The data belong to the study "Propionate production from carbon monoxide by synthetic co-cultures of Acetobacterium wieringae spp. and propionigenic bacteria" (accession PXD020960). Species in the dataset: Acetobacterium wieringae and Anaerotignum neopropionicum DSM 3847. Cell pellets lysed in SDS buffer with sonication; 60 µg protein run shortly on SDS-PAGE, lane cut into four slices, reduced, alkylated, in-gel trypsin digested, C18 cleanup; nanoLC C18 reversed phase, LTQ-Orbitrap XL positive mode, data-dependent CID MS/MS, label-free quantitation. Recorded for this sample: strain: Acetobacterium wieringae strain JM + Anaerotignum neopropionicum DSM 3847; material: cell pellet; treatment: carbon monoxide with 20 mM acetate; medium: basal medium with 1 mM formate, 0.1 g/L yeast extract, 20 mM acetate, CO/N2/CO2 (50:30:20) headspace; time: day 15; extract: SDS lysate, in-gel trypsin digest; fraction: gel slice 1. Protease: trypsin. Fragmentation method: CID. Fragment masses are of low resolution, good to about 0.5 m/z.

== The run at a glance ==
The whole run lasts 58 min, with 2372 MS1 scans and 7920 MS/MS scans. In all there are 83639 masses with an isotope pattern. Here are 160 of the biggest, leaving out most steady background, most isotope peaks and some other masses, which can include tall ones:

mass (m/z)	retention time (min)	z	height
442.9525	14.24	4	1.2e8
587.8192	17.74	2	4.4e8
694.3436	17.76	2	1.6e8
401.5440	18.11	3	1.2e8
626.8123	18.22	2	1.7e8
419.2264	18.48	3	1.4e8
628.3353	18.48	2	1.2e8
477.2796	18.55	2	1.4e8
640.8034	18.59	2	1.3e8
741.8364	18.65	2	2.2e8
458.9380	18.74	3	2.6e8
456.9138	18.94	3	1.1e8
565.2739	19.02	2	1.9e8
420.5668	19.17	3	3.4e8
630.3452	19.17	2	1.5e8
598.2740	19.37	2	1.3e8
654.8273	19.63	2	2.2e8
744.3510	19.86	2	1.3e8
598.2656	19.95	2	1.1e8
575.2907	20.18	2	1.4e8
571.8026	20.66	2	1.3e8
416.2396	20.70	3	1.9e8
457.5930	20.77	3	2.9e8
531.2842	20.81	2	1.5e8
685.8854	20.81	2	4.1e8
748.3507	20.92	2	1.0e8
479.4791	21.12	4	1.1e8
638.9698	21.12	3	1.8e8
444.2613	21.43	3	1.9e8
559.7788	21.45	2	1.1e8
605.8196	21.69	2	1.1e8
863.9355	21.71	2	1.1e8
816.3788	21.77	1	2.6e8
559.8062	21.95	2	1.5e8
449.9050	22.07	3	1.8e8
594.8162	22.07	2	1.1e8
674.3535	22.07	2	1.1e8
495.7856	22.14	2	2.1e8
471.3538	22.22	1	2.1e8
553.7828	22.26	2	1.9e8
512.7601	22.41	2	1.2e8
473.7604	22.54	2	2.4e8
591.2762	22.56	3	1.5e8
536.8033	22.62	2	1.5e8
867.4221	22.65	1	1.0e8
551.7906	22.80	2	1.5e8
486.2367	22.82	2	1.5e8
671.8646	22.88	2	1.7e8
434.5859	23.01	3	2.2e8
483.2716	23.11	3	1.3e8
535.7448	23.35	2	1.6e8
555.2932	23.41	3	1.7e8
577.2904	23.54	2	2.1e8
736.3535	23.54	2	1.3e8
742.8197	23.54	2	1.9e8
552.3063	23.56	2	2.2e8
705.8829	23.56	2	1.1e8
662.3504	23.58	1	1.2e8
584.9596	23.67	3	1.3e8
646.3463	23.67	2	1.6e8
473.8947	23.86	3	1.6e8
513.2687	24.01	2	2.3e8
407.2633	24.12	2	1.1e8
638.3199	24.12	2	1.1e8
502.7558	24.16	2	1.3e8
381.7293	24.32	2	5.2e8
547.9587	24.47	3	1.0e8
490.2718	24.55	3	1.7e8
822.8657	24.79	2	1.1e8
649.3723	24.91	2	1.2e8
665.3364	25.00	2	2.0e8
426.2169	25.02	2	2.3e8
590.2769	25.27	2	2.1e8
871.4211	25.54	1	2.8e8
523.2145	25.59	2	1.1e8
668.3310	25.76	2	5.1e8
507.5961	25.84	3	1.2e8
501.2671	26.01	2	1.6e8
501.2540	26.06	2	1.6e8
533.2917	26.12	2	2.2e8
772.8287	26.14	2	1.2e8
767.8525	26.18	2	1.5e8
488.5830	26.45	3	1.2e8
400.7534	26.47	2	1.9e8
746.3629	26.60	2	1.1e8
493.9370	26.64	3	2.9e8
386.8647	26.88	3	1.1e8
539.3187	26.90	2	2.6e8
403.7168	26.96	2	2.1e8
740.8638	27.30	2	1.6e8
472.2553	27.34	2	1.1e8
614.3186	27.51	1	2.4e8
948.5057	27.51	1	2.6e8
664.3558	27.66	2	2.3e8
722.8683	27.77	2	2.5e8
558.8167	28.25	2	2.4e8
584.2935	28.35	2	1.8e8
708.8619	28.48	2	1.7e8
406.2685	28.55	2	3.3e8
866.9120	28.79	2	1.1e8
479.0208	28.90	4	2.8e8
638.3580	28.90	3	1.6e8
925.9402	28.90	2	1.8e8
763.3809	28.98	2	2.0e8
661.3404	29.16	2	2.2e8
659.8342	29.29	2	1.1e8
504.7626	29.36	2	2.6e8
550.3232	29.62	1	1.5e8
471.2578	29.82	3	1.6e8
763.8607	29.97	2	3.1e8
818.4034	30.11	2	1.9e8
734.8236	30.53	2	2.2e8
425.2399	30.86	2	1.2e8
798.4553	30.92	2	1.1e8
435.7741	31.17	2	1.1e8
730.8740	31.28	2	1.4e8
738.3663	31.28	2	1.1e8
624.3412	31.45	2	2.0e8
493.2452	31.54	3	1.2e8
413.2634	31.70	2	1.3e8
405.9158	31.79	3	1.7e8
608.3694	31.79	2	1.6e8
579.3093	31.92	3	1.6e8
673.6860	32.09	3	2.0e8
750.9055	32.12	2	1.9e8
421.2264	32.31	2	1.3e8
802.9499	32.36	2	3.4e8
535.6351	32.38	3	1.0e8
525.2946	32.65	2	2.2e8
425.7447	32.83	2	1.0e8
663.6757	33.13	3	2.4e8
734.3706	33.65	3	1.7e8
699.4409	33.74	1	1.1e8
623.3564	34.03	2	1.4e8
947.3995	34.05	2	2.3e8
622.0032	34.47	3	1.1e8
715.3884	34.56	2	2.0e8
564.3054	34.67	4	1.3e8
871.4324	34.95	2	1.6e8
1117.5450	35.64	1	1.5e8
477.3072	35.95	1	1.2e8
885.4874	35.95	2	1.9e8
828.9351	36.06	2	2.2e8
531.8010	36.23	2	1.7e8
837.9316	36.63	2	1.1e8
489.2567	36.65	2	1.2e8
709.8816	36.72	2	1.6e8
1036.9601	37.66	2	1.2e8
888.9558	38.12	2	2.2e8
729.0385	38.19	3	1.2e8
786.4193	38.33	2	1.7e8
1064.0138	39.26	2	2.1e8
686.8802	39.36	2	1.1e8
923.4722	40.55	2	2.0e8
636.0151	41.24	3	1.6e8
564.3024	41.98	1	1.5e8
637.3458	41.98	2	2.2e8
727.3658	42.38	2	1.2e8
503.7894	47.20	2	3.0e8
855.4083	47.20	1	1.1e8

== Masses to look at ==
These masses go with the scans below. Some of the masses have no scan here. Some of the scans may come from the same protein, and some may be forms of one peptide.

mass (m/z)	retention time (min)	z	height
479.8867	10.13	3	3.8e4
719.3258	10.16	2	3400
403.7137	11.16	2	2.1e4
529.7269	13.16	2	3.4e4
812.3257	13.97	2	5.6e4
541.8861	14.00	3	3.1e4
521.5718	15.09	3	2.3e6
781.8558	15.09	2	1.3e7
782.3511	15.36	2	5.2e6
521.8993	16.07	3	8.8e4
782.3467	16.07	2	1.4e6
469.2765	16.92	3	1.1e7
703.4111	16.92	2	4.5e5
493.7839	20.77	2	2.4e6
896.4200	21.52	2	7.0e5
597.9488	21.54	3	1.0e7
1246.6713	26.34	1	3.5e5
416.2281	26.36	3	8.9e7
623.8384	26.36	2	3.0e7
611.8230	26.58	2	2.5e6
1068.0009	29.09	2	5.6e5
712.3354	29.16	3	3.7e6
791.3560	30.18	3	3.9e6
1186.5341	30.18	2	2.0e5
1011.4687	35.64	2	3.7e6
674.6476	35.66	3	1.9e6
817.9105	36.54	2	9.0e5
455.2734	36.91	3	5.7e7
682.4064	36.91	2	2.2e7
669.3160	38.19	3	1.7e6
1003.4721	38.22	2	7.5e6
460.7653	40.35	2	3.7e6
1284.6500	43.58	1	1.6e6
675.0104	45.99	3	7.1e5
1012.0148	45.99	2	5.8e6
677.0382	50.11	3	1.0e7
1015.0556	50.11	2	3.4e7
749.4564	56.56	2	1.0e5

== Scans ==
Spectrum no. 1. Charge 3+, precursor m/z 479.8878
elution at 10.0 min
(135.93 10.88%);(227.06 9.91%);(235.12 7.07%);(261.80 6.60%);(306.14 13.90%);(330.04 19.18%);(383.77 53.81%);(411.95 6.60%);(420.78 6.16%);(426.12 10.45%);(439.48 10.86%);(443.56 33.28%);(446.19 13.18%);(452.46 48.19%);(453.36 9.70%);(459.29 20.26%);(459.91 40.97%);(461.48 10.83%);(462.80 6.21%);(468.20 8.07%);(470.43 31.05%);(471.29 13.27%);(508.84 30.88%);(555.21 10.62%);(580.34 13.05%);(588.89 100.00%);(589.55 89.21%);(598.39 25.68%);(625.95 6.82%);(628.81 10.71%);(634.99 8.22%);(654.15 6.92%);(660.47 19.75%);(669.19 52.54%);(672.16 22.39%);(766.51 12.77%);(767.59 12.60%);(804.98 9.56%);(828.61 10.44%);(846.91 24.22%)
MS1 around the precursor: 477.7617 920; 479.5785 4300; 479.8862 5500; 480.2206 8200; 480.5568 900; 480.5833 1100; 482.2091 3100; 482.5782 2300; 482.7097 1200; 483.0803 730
Peak assignments: 383.77 y7(2+), 411.95 b7-18(2+), 420.78 b7(2+), 452.46 y8(2+), 508.84 y9(2+), 588.89 y10(2+), 598.39 y5, 654.15 b5-18, 669.19 y6 or y11(2+), 672.16 b5, 766.51 y7
Suggested sequence: TC(+57.02)C(+57.02)LHPANATHR [0.99]
Protein: Methionine gamma-lyase (mdeA_1, A0A136WFP8, Anaerotignum neopropionicum)

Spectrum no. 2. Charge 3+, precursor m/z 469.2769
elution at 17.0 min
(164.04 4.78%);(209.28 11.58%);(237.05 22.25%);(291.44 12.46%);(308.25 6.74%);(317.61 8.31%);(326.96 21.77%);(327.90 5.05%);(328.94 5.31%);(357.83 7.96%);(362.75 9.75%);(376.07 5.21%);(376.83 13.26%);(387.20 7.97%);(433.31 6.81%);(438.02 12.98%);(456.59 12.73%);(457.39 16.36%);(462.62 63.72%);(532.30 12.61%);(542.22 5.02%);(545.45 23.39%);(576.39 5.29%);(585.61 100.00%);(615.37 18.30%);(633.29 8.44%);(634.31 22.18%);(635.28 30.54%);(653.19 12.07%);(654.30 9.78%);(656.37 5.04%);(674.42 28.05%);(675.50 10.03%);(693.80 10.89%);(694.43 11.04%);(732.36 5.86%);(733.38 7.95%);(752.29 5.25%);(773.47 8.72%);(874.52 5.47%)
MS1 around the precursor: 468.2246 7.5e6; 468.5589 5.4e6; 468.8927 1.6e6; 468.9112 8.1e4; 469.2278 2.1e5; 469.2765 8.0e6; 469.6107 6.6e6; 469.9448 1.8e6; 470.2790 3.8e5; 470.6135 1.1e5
Peak assignments: 209.28 a2, 237.05 b2, 308.25 b6-18(2+), 317.61 b6(2+), 357.83 b7-18(2+), 387.20 y7(2+), 433.31 b4, 438.02 y8(2+), 532.30 b5, 545.45 y5, 576.39 y11-18(2+), 585.61 y11(2+), 615.37 b6-18, 633.29 b6, 635.28 y12(2+), 656.37 y6-18, 674.42 y6, 675.50 y6 iso1, 732.36 b7, 773.47 y7, 874.52 y8
Suggested sequence: HVPVVTVEGNKVK [0.99]
Protein: Desulfoferrodoxin (dfx_1, A0A136WI22, Anaerotignum neopropionicum)

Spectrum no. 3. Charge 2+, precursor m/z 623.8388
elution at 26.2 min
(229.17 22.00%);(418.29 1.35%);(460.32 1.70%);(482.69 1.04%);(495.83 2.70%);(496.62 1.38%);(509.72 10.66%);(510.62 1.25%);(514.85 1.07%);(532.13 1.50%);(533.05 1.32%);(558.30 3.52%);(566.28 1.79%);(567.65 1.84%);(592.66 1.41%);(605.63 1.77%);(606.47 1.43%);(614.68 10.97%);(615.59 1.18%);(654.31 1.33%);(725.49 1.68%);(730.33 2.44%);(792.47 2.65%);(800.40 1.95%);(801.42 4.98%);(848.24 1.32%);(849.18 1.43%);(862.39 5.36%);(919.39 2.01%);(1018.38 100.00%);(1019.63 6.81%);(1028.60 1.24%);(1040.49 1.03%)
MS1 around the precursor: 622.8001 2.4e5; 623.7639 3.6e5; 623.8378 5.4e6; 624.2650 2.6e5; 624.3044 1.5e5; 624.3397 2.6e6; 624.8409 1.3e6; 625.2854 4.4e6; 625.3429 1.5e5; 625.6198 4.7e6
Peak assignments: 229.17 y2, 509.72 b10(2+), 558.30 b11(2+), 614.68 p-18(2+), 654.31 b6, 730.33 y7, 801.42 y8, 862.39 b8, 919.39 b9, 1018.38 b10
Suggested sequence: FANIAHAHGVPL [0.99]
Protein: Methionine gamma-lyase (mdeA_1, A0A136WFP8, Anaerotignum neopropionicum)

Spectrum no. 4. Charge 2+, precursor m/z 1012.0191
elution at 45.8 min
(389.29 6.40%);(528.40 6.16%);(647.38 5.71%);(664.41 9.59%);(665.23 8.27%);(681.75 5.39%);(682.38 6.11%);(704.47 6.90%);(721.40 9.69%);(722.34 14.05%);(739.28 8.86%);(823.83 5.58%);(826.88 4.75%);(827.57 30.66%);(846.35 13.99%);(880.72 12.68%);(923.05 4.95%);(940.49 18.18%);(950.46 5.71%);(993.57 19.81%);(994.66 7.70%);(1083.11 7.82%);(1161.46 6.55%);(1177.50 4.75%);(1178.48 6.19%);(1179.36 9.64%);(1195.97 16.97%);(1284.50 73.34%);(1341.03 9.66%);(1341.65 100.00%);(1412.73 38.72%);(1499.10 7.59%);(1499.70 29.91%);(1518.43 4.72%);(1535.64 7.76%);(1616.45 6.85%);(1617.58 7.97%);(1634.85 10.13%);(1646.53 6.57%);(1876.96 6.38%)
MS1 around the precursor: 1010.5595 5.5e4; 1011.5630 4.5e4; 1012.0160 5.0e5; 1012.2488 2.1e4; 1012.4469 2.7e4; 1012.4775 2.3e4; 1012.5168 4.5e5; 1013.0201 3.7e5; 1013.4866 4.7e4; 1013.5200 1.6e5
Peak assignments: 389.29 y3, 664.41 b6-18, 682.38 b6, 721.40 b7-18, 722.34 b7-17, 739.28 b7, 823.83 y15(2+), 827.57 y7, 880.72 y16(2+), 940.49 y8, 1178.48 b11-18, 1179.36 b11-17, 1284.50 y11, 1341.65 y12, 1412.73 y13, 1499.70 y14, 1535.64 b14, 1617.58 b15-17, 1634.85 b15, 1876.96 b17
Suggested sequence: VYNFSAGPSC(+57.02)LPLEVLEK [0.99]
Protein: Phosphoserine aminotransferase (serC, A0A5D0WNC9, Acetobacterium wieringae)

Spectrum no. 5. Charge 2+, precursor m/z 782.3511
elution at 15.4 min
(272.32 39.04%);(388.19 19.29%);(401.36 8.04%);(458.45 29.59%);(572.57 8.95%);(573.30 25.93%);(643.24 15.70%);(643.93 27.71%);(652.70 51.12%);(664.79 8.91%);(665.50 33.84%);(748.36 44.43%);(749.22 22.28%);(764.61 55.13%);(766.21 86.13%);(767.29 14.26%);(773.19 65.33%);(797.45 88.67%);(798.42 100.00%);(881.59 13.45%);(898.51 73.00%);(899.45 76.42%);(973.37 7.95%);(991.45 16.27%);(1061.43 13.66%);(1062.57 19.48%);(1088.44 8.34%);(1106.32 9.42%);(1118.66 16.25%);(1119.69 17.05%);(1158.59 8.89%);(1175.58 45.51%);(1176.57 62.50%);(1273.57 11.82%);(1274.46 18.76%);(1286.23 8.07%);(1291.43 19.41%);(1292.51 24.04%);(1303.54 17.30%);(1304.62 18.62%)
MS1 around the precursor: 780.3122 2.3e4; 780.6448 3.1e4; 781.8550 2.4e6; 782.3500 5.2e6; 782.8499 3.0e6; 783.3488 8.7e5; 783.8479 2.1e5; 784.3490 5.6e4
Peak assignments: 272.32 y2, 388.19 b3, 401.36 y3, 458.45 y4, 573.30 y5, 643.93 y12-18(2+), 652.70 y12(2+), 665.50 b6, 748.36 b7-18, 749.22 b7-18 iso1, 773.19 p-18(2+), 798.42 y7, 899.45 y8, 973.37 b9-18, 991.45 b9, 1062.57 y9, 1088.44 b10-18, 1119.69 y10, 1158.59 y11-18, 1176.57 y11, 1274.46 b12-18, 1292.51 b12, 1304.62 y12
Suggested sequence: C(+57.02)VQGGYTPQN(+0.98)GEPR [0.98]
Protein: Methionine gamma-lyase (mdeA_1, A0A136WFP8, Anaerotignum neopropionicum)

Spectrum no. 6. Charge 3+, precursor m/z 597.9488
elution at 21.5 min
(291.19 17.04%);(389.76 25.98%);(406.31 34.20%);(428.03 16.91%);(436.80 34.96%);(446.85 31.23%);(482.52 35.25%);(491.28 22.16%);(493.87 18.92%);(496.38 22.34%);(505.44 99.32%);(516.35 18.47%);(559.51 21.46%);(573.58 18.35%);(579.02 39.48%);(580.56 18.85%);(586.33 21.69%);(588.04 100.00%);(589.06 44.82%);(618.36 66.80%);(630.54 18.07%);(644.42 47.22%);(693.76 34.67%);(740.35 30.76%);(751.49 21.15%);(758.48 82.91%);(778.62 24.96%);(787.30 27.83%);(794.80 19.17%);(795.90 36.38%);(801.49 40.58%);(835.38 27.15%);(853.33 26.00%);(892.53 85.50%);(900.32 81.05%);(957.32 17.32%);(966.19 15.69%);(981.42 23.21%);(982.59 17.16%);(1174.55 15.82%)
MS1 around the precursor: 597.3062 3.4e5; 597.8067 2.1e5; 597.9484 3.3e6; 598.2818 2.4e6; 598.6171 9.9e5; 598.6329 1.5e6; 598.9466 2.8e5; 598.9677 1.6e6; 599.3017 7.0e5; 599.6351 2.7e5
Peak assignments: 291.19 y3, 389.76 y7(2+), 406.31 y4, 446.85 y9(2+), 496.38 y10(2+), 505.44 y5, 579.02 b12-18(2+), 586.33 b5, 588.04 b12(2+), 618.36 y6, 644.42 b13(2+), 693.76 b14(2+), 751.49 b15(2+), 758.48 y16(2+), 778.62 y7, 794.80 b16(2+), 801.49 b8, 835.38 y8, 892.53 y9, 900.32 b9, 957.32 b10, 1174.55 b12
Suggested sequence: YLDGHGSAVGGC(+57.02)IVDSGK [0.99]
Protein: Methionine gamma-lyase (mdeA_1, A0A136WFP8, Anaerotignum neopropionicum)

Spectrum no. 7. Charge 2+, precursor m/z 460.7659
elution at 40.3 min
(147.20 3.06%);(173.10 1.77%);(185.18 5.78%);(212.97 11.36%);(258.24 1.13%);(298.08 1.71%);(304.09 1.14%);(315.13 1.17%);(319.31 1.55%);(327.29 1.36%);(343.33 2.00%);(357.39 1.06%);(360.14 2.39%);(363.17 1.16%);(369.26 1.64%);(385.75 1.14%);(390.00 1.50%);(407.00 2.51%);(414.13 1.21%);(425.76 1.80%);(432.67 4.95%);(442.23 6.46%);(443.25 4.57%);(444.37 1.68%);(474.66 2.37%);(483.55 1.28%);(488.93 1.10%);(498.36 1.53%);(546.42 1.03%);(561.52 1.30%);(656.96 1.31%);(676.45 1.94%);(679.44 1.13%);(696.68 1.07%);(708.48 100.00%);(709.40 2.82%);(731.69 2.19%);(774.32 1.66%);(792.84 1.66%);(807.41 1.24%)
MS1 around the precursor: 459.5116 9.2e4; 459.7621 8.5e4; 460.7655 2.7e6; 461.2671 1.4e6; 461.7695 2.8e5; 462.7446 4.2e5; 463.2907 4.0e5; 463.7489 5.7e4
Peak assignments: 147.20 y1, 185.18 a2, 212.97 b2, 360.14 b3, 708.48 y5, 709.40 y5 iso1
Suggested sequence: LVFEWVK [0.80]
Protein: Phosphoserine aminotransferase (serC, A0A5D0WNC9, Acetobacterium wieringae), if the peptide is right

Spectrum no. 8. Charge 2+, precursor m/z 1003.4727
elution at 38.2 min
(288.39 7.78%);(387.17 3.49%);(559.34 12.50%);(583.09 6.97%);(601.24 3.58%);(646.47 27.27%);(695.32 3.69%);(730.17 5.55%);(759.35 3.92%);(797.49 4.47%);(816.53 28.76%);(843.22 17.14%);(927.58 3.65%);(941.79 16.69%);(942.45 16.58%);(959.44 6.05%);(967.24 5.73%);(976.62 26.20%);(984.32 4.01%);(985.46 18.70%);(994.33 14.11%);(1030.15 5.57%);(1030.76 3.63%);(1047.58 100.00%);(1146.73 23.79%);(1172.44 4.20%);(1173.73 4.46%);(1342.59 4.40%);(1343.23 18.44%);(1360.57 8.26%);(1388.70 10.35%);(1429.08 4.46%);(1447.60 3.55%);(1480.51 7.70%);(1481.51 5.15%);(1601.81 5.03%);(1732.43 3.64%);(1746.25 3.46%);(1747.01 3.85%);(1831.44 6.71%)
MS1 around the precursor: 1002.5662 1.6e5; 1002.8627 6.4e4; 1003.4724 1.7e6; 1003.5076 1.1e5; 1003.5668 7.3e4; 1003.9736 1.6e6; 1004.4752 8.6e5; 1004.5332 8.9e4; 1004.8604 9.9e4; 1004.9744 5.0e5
Peak assignments: 387.17 y3, 559.34 y5, 601.24 b5-17, 646.47 y6, 730.17 b6-17, 759.35 y7, 816.53 y8, 843.22 b7-17, 942.45 b8-17, 976.62 y9, 994.33 p-18(2+), 1047.58 y10, 1146.73 y11, 1172.44 b10-18, 1342.59 b12-18, 1360.57 b12, 1388.70 y13, 1447.60 b13, 1601.81 b15-18
Suggested sequence: QMNEDELVAC(+57.02)GISGDLVR [0.99]
Protein: Methionine gamma-lyase (mdeA_1, A0A136WFP8, Anaerotignum neopropionicum)

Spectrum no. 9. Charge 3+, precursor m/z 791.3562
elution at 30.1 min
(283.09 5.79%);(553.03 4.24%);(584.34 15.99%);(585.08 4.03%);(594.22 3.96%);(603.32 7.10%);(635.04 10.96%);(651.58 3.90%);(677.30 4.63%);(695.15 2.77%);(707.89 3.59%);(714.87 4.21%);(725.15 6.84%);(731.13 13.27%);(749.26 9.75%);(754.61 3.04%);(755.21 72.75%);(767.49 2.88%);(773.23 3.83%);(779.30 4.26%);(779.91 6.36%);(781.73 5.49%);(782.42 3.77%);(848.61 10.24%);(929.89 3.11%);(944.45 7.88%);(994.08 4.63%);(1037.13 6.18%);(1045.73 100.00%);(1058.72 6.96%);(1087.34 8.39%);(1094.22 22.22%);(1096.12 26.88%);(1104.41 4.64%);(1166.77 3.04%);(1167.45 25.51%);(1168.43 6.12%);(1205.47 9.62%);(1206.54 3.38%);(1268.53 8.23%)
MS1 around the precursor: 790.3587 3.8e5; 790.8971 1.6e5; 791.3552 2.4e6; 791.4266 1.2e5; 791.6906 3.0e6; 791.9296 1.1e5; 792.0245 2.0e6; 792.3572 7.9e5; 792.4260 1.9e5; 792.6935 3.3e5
Peak assignments: 283.09 y2, 584.34 y10(2+), 594.22 b11-18(2+), 603.32 b11(2+), 635.04 y11(2+), 677.30 b6, 714.87 y12(2+), 731.13 b20(3+), 848.61 y15(2+), 929.89 y16(2+), 944.45 b9, 994.08 y17(2+), 1045.73 b19(2+), 1058.72 y18(2+), 1094.22 y19(2+), 1096.12 b20(2+), 1104.41 b10, 1167.45 y10, 1168.43 y10 iso1, 1205.47 b11, 1206.54 b11 iso1, 1268.53 y11
Suggested sequence: ANAEKYPGLC(+57.02)TPDDSYHGITY [0.99]
Protein: Methionine gamma-lyase (mdeA_1, A0A136WFP8, Anaerotignum neopropionicum)

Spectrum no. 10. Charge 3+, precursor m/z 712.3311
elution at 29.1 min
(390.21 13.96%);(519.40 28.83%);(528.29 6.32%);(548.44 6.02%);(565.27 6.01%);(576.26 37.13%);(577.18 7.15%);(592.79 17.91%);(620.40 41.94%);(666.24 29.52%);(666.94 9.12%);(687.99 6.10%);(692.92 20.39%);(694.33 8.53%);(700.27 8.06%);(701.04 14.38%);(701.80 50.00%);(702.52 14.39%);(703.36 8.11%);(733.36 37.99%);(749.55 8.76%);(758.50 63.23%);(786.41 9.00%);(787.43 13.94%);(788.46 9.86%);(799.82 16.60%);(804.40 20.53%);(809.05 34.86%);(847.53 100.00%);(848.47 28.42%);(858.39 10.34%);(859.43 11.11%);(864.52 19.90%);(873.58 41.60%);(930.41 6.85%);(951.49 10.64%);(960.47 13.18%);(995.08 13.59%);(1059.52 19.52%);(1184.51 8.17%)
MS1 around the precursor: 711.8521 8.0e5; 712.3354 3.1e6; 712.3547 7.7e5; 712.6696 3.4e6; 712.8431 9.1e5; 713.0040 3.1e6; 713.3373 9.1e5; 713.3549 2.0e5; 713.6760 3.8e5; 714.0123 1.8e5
Peak assignments: 390.21 y3, 519.40 y4 or b10-18(2+), 528.29 b10(2+), 576.26 y10(2+), 592.79 b11(2+), 620.40 y5, 666.24 b12(2+), 692.92 b13-18(2+), 701.80 b13(2+), 733.36 y6, 749.55 b14-18(2+), 758.50 b14(2+), 786.41 y7-18, 787.43 y7-17, 799.82 b15-18(2+), 804.40 y7, 809.05 b15(2+), 864.52 b16-18(2+), 873.58 b16(2+), 951.49 y8, 995.08 b18(2+), 1184.51 b11
Suggested sequence: YLDHTGAPEAEFALTENEK [0.90]
Protein: Desulfoferrodoxin (dfx_1, A0A136WI22, Anaerotignum neopropionicum)

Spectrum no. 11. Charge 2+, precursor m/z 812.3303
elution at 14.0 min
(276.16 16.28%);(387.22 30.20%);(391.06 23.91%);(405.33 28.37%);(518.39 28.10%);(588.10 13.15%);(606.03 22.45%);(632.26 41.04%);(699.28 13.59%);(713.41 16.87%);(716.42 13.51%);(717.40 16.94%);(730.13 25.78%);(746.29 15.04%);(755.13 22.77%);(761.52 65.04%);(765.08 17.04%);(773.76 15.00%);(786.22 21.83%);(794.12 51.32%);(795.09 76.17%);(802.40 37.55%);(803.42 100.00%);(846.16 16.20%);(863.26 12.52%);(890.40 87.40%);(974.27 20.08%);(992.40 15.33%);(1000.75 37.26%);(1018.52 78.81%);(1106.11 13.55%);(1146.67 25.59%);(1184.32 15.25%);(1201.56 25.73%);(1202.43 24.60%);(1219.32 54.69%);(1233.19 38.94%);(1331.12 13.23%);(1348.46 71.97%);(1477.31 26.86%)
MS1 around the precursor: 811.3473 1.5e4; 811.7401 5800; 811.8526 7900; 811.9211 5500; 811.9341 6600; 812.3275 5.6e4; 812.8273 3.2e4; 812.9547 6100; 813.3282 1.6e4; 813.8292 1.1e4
Peak assignments: 276.16 y2 or b2, 391.06 b3, 405.33 y3, 518.39 y4, 588.10 b5-18, 606.03 b5, 632.26 y5, 761.52 y6, 803.42 p-18(2+), 846.16 b7-17, 863.26 b7, 890.40 y7, 974.27 b8-18, 992.40 b8, 1018.52 y8, 1106.11 b9, 1146.67 y9, 1201.56 b10-18, 1219.32 b10, 1233.19 y10, 1348.46 y11 or b11, 1477.31 b12
Suggested sequence: C(+57.02)DDSQQEENLEEK [0.99]
Protein: Dihydrolipoyllysine-residue acetyltransferase component of pyruvate dehydrogenase complex (pdhC_1, A0A1F2PL89, Acetobacterium wieringae)

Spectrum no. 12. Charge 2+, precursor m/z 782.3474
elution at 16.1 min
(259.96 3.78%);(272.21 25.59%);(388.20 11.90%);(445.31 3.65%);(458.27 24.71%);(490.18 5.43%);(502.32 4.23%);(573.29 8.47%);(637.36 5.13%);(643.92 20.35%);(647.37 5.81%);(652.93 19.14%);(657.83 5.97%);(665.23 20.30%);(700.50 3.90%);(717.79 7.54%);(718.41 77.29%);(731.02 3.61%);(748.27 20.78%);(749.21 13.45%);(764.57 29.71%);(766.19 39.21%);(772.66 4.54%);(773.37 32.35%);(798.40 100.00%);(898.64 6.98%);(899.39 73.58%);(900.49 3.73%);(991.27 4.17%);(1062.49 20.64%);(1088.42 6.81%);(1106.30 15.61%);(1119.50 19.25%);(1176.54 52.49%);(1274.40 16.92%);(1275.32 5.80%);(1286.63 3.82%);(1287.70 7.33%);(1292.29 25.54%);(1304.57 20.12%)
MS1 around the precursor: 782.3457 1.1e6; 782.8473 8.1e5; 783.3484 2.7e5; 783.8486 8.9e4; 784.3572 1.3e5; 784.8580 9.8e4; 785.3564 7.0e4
Same precursor as scan 5. The peaks in common include that scan's y5, y7, y8, y9, y10, y11, y12 and y12(2+).
Peak assignments: 259.96 b2, 272.21 y2, 388.20 b3, 445.31 b4, 458.27 y4, 502.32 b5, 573.29 y5, 637.36 a6, 643.92 y12-18(2+), 647.37 b6-18, 652.93 y12(2+), 665.23 b6, 748.27 b7-18, 766.19 b7, 773.37 p-18(2+), 798.40 y7, 899.39 y8, 900.49 y8 iso1, 1062.49 y9, 1088.42 b10-18, 1119.50 y10, 1176.54 y11, 1274.40 b12-18, 1275.32 b12-18 iso1, 1286.63 y12-18, 1287.70 y12-17, 1304.57 y12
Suggested sequence: C(+57.02)VQGGYTPQN(+0.98)GEPR [0.99]
Protein: Methionine gamma-lyase (mdeA_1, A0A136WFP8, Anaerotignum neopropionicum)

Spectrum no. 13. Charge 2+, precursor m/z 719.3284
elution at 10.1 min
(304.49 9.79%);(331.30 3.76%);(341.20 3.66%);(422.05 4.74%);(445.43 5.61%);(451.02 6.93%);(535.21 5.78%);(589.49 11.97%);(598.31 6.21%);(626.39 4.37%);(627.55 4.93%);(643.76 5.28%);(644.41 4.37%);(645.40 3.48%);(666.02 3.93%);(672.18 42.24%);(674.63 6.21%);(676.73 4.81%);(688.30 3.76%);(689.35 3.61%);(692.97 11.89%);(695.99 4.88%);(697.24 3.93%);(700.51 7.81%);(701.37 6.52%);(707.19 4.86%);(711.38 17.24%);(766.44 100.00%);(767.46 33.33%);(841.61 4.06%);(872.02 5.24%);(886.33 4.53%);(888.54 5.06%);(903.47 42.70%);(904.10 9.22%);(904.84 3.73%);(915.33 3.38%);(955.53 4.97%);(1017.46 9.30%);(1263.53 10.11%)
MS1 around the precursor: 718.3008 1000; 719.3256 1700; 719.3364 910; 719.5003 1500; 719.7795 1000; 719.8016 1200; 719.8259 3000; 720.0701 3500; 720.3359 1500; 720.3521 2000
The same neutral mass as scan 1, in a different charge state and at about the same time. Recurring here: scan 1's b5, y5 and y7.
Peak assignments: 422.05 b3, 535.21 b4, 598.31 y5, 644.41 a5, 672.18 b5, 766.44 y7, 767.46 y7 iso1, 903.47 y8, 1263.53 b11
Suggested sequence: TC(+57.02)C(+57.02)LHPANATHR [0.90]
Protein: Methionine gamma-lyase (mdeA_1, A0A136WFP8, Anaerotignum neopropionicum)

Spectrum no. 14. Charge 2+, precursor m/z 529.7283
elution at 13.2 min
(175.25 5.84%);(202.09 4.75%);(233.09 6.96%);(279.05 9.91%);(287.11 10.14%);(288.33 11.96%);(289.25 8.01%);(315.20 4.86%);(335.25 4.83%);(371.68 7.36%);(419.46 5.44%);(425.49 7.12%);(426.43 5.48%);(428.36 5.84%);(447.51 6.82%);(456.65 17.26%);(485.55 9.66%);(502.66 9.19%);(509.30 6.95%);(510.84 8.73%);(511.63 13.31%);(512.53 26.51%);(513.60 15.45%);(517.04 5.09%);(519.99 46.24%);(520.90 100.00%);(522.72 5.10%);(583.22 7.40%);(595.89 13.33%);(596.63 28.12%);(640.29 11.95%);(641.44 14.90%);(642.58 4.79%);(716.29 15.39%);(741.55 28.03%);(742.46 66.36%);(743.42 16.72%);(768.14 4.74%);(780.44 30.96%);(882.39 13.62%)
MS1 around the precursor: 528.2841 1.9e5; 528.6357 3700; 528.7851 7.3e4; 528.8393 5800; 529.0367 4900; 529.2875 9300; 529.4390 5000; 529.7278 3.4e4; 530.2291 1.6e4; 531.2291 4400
Peak assignments: 279.05 b2, 335.25 y3, 520.90 p-18(2+), 780.44 y7
Suggested sequence: YDTSQEMGK [0.90]
Protein: Methionine gamma-lyase (mdeA_1, A0A136WFP8, Anaerotignum neopropionicum)

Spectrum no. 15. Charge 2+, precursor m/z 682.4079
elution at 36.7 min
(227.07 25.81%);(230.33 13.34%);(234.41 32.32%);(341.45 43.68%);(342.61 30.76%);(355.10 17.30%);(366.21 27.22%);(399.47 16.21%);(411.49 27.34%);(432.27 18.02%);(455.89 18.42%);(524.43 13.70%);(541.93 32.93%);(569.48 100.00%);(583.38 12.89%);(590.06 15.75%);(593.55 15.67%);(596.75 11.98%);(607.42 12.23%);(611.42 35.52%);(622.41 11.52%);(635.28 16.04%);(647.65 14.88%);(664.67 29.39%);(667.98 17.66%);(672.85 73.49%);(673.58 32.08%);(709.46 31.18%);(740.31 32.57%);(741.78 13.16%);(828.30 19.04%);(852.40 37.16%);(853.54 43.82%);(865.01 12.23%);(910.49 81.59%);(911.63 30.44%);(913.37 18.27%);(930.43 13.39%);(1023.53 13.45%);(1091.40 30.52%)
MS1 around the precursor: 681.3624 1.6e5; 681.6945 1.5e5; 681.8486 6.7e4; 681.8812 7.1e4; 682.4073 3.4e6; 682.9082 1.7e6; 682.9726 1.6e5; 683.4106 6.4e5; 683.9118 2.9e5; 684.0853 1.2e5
Peak assignments: 227.07 b2, 341.45 b3, 411.49 y3, 455.89 y8(2+), 524.43 y4, 569.48 y10(2+), 607.42 b6-17, 611.42 y5, 673.58 p-18(2+), 740.31 y6, 853.54 y7, 910.49 y8, 911.63 y8 iso1, 1023.53 y9
Suggested sequence: LLNLGLESIHVR [0.99]
Protein: Methionine gamma-lyase (mdeA_1, A0A136WFP8, Anaerotignum neopropionicum)

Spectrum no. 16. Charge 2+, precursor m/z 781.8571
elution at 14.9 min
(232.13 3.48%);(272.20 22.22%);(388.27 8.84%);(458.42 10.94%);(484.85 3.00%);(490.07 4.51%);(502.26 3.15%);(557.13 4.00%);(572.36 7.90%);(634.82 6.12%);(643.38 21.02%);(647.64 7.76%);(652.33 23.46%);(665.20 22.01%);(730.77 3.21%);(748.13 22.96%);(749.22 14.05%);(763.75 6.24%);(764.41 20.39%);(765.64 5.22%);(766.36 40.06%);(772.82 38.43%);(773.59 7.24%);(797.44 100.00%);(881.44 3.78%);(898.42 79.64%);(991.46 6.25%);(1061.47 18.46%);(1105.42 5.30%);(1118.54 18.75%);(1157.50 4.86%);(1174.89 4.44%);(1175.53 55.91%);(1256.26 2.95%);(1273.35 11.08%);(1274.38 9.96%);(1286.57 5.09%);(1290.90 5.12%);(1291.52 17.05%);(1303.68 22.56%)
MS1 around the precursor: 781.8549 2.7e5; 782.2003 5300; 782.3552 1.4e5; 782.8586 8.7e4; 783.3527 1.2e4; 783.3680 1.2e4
Relative to scan 12, this peptide measures about 0.98 Da lighter. Recurring here: that scan's b3, b5, b6, b7, y2 and y4.
Peak assignments: 232.13 a2, 272.20 y2, 388.27 b3, 458.42 y4, 502.26 b5, 572.36 y5, 643.38 y12-18(2+), 652.33 y12(2+), 665.20 b6, 766.36 b7, 772.82 p-18(2+), 797.44 y7, 881.44 y8-17, 898.42 y8, 991.46 b9, 1061.47 y9, 1105.42 b10, 1118.54 y10, 1157.50 y11-18, 1175.53 y11, 1286.57 y12-17, 1291.52 b12, 1303.68 y12
Suggested sequence: C(+57.02)VQGGYTPQNGEPR [0.99]
Protein: Methionine gamma-lyase (mdeA_1, A0A136WFP8, Anaerotignum neopropionicum)

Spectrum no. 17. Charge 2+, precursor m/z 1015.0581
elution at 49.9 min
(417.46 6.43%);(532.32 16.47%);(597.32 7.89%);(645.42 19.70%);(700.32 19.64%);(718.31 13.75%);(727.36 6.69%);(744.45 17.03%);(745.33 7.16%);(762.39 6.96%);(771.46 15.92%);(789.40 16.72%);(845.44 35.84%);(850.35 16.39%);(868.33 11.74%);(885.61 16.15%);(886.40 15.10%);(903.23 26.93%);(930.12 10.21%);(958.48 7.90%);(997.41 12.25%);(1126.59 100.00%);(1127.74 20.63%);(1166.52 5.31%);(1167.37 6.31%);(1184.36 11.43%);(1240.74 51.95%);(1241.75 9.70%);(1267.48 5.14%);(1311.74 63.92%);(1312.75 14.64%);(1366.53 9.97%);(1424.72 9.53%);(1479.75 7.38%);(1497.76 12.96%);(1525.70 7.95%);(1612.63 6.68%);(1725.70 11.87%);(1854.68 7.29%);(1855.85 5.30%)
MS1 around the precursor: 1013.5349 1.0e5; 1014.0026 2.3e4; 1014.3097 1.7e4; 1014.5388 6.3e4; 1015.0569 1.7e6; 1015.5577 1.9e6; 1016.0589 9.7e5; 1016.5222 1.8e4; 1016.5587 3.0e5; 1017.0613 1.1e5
Peak assignments: 417.46 y3, 532.32 y4, 645.42 y5, 700.32 b7-18, 718.31 b7, 727.36 y6-17, 744.45 y6, 745.33 y6 iso1, 771.46 b8-18, 789.40 b8, 845.44 y7, 885.61 b9-18, 903.23 b9, 930.12 y17(2+), 958.48 y8, 1126.59 y10, 1127.74 y10 iso1, 1166.52 b12-18, 1167.37 b12-17, 1184.36 b12, 1240.74 y11, 1241.75 y11 iso1, 1267.48 b13-18, 1311.74 y12, 1312.75 y12 iso1, 1366.53 b14-18, 1424.72 y13, 1479.75 b15-18, 1497.76 b15, 1525.70 y14, 1612.63 b16, 1725.70 b17
Suggested sequence: AVFGETIANPALTVLDIER [0.99]
Protein: Methionine gamma-lyase (mdeA_1, A0A136WFP8, Anaerotignum neopropionicum)

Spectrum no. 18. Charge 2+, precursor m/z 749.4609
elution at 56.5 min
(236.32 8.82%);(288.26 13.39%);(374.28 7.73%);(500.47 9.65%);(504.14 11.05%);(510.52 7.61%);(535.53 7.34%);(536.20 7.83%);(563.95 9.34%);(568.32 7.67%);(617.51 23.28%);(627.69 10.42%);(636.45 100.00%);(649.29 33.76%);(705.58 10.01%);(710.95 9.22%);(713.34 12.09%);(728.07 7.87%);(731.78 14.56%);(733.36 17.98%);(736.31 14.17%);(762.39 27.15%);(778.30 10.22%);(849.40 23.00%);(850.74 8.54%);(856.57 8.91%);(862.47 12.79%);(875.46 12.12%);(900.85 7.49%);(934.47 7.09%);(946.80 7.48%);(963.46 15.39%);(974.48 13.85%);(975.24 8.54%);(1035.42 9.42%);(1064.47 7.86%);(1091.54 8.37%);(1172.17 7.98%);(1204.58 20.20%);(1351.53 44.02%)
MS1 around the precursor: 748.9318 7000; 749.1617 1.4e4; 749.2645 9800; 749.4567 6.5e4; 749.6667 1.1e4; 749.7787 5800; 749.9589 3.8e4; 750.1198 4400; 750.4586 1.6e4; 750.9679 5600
Peak assignments: 636.45 y12(2+), 649.29 y6, 736.31 b7, 762.39 y7, 849.40 b8, 875.46 y8, 963.46 b9, 974.48 y9, 1091.54 b11, 1204.58 b12, 1351.53 b13
Suggested sequence: LLPAEVILNGALFK [0.99]
Protein: DNA mismatch repair protein MutS (mutS_2, A0A1F2PFJ9, Acetobacterium wieringae)

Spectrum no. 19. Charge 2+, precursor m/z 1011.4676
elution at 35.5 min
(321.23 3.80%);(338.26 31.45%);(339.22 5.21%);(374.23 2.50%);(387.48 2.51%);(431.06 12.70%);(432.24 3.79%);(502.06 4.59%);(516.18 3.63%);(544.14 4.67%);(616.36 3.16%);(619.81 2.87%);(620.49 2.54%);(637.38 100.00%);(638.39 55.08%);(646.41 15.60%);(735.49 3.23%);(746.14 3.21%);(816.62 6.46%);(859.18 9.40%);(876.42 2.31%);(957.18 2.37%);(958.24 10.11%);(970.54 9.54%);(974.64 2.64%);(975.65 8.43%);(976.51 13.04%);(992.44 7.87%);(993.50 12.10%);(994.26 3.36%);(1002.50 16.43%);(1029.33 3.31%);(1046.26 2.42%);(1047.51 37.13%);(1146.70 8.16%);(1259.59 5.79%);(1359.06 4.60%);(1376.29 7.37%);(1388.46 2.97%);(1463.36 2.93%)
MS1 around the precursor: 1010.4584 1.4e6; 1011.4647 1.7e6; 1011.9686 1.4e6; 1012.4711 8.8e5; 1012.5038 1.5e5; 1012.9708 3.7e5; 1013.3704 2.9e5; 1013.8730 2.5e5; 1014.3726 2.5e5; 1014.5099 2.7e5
Against scan 8, the neutral mass is about 15.99 Da heavier. Shared peaks include that scan's y3, y6, y8, y9, y10 and y11.
Peak assignments: 387.48 y3, 502.06 b4-17, 616.36 b5-18, 646.41 y6, 746.14 b6-17, 816.62 y8, 859.18 b7-17, 876.42 b7, 958.24 b8-17, 975.65 b8, 976.51 y9, 1002.50 p-18(2+), 1047.51 y10, 1146.70 y11, 1259.59 y12
Suggested sequence: QM(+15.99)NEDELVAC(+57.02)GISGDLVR [0.99]
Protein: Methionine gamma-lyase (mdeA_1, A0A136WFP8, Anaerotignum neopropionicum)

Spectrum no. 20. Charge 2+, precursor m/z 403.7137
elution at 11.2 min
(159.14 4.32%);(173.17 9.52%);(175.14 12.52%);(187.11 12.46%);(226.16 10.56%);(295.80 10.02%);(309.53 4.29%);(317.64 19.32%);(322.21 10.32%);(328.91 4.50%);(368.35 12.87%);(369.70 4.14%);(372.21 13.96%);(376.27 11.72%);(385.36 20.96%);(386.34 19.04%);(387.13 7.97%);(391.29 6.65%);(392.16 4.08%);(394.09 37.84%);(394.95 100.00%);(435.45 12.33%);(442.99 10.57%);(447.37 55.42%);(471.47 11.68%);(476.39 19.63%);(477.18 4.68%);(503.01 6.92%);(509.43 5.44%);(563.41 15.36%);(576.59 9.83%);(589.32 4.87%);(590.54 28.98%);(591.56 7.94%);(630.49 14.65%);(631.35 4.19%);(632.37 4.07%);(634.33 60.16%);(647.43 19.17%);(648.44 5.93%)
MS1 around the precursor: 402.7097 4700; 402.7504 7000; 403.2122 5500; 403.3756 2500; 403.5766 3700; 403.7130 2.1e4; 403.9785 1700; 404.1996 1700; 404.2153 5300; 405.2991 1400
Peak assignments: 173.17 b2, 175.14 y1, 226.16 b3-18, 317.64 y5(2+), 322.21 y2, 368.35 y6(2+), 372.21 b4, 394.95 p-18(2+), 563.41 y4, 632.37 b6, 634.33 y5
Suggested sequence: ATAQLM(+15.99)R [0.95]
Protein: Methionine gamma-lyase (mdeA_1, A0A136WFP8, Anaerotignum neopropionicum)

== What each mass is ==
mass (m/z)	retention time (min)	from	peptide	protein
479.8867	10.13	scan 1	TC(+57.02)C(+57.02)LHPANATHR	Methionine gamma-lyase (A0A136WFP8)
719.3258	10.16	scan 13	TC(+57.02)C(+57.02)LHPANATHR	Methionine gamma-lyase (A0A136WFP8)
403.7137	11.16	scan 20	ATAQLM(+15.99)R	Methionine gamma-lyase (A0A136WFP8)
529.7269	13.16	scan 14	YDTSQEMGK	Methionine gamma-lyase (A0A136WFP8)
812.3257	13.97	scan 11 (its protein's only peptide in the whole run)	C(+57.02)DDSQQEENLEEK	Dihydrolipoyllysine-residue acetyltransferase component of pyruvate dehydrogenase complex (A0A1F2PL89) (rests on one peptide)
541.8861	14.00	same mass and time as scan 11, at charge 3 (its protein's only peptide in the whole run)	C(+57.02)DDSQQEENLEEK	Dihydrolipoyllysine-residue acetyltransferase component of pyruvate dehydrogenase complex (A0A1F2PL89) (rests on one peptide)
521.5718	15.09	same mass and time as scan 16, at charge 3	C(+57.02)VQGGYTPQNGEPR	Methionine gamma-lyase (A0A136WFP8)
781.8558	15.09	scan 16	C(+57.02)VQGGYTPQNGEPR	Methionine gamma-lyase (A0A136WFP8)
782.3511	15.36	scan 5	C(+57.02)VQGGYTPQN(+0.98)GEPR	Methionine gamma-lyase (A0A136WFP8)
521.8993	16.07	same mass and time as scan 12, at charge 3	C(+57.02)VQGGYTPQN(+0.98)GEPR	Methionine gamma-lyase (A0A136WFP8)
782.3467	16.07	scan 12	C(+57.02)VQGGYTPQN(+0.98)GEPR	Methionine gamma-lyase (A0A136WFP8)
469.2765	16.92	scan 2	HVPVVTVEGNKVK	Desulfoferrodoxin (A0A136WI22)
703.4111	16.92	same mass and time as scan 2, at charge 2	HVPVVTVEGNKVK	Desulfoferrodoxin (A0A136WI22)
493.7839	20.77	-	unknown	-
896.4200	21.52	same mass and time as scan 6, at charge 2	YLDGHGSAVGGC(+57.02)IVDSGK	Methionine gamma-lyase (A0A136WFP8)
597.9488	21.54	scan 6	YLDGHGSAVGGC(+57.02)IVDSGK	Methionine gamma-lyase (A0A136WFP8)
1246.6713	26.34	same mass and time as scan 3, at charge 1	FANIAHAHGVPL	Methionine gamma-lyase (A0A136WFP8)
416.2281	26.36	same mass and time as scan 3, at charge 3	FANIAHAHGVPL	Methionine gamma-lyase (A0A136WFP8)
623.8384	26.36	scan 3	FANIAHAHGVPL	Methionine gamma-lyase (A0A136WFP8)
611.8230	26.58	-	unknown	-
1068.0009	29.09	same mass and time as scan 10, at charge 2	YLDHTGAPEAEFALTENEK	Desulfoferrodoxin (A0A136WI22)
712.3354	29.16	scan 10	YLDHTGAPEAEFALTENEK	Desulfoferrodoxin (A0A136WI22)
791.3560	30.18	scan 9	ANAEKYPGLC(+57.02)TPDDSYHGITY	Methionine gamma-lyase (A0A136WFP8)
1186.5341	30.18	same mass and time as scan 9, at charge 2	ANAEKYPGLC(+57.02)TPDDSYHGITY	Methionine gamma-lyase (A0A136WFP8)
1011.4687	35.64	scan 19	QM(+15.99)NEDELVAC(+57.02)GISGDLVR	Methionine gamma-lyase (A0A136WFP8)
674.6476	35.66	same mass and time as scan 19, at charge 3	QM(+15.99)NEDELVAC(+57.02)GISGDLVR	Methionine gamma-lyase (A0A136WFP8)
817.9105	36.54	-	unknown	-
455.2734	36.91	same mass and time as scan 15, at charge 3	LLNLGLESIHVR	Methionine gamma-lyase (A0A136WFP8)
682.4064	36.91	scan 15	LLNLGLESIHVR	Methionine gamma-lyase (A0A136WFP8)
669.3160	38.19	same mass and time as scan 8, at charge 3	QMNEDELVAC(+57.02)GISGDLVR	Methionine gamma-lyase (A0A136WFP8)
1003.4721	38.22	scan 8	QMNEDELVAC(+57.02)GISGDLVR	Methionine gamma-lyase (A0A136WFP8)
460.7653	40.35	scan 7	LVFEWVK (uncertain)	serC, if the peptide is right
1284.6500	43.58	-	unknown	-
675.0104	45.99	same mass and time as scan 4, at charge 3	VYNFSAGPSC(+57.02)LPLEVLEK	serC
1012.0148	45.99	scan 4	VYNFSAGPSC(+57.02)LPLEVLEK	serC
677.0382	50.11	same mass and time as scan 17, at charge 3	AVFGETIANPALTVLDIER	Methionine gamma-lyase (A0A136WFP8)
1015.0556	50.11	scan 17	AVFGETIANPALTVLDIER	Methionine gamma-lyase (A0A136WFP8)
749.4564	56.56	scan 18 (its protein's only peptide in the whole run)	LLPAEVILNGALFK	DNA mismatch repair protein MutS (A0A1F2PFJ9) (rests on one peptide)

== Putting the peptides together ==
- Scans 1, 3, 5, 6, 8, 9, 12, 13, 14, 15, 16, 17, 19 and 20: 10 peptides of Methionine gamma-lyase (mdeA_1, A0A136WFP8, Anaerotignum neopropionicum). These scans cover residues 11-24, 36-44, 150-180, 209-226, 231-251, 265-271, 284-295 and 377-406 of its 428 residues.
- Scans 2 and 10: 2 peptides of Desulfoferrodoxin (dfx_1, A0A136WI22, Anaerotignum neopropionicum). These scans cover residues 47-59 and 90-108 of its 126 residues.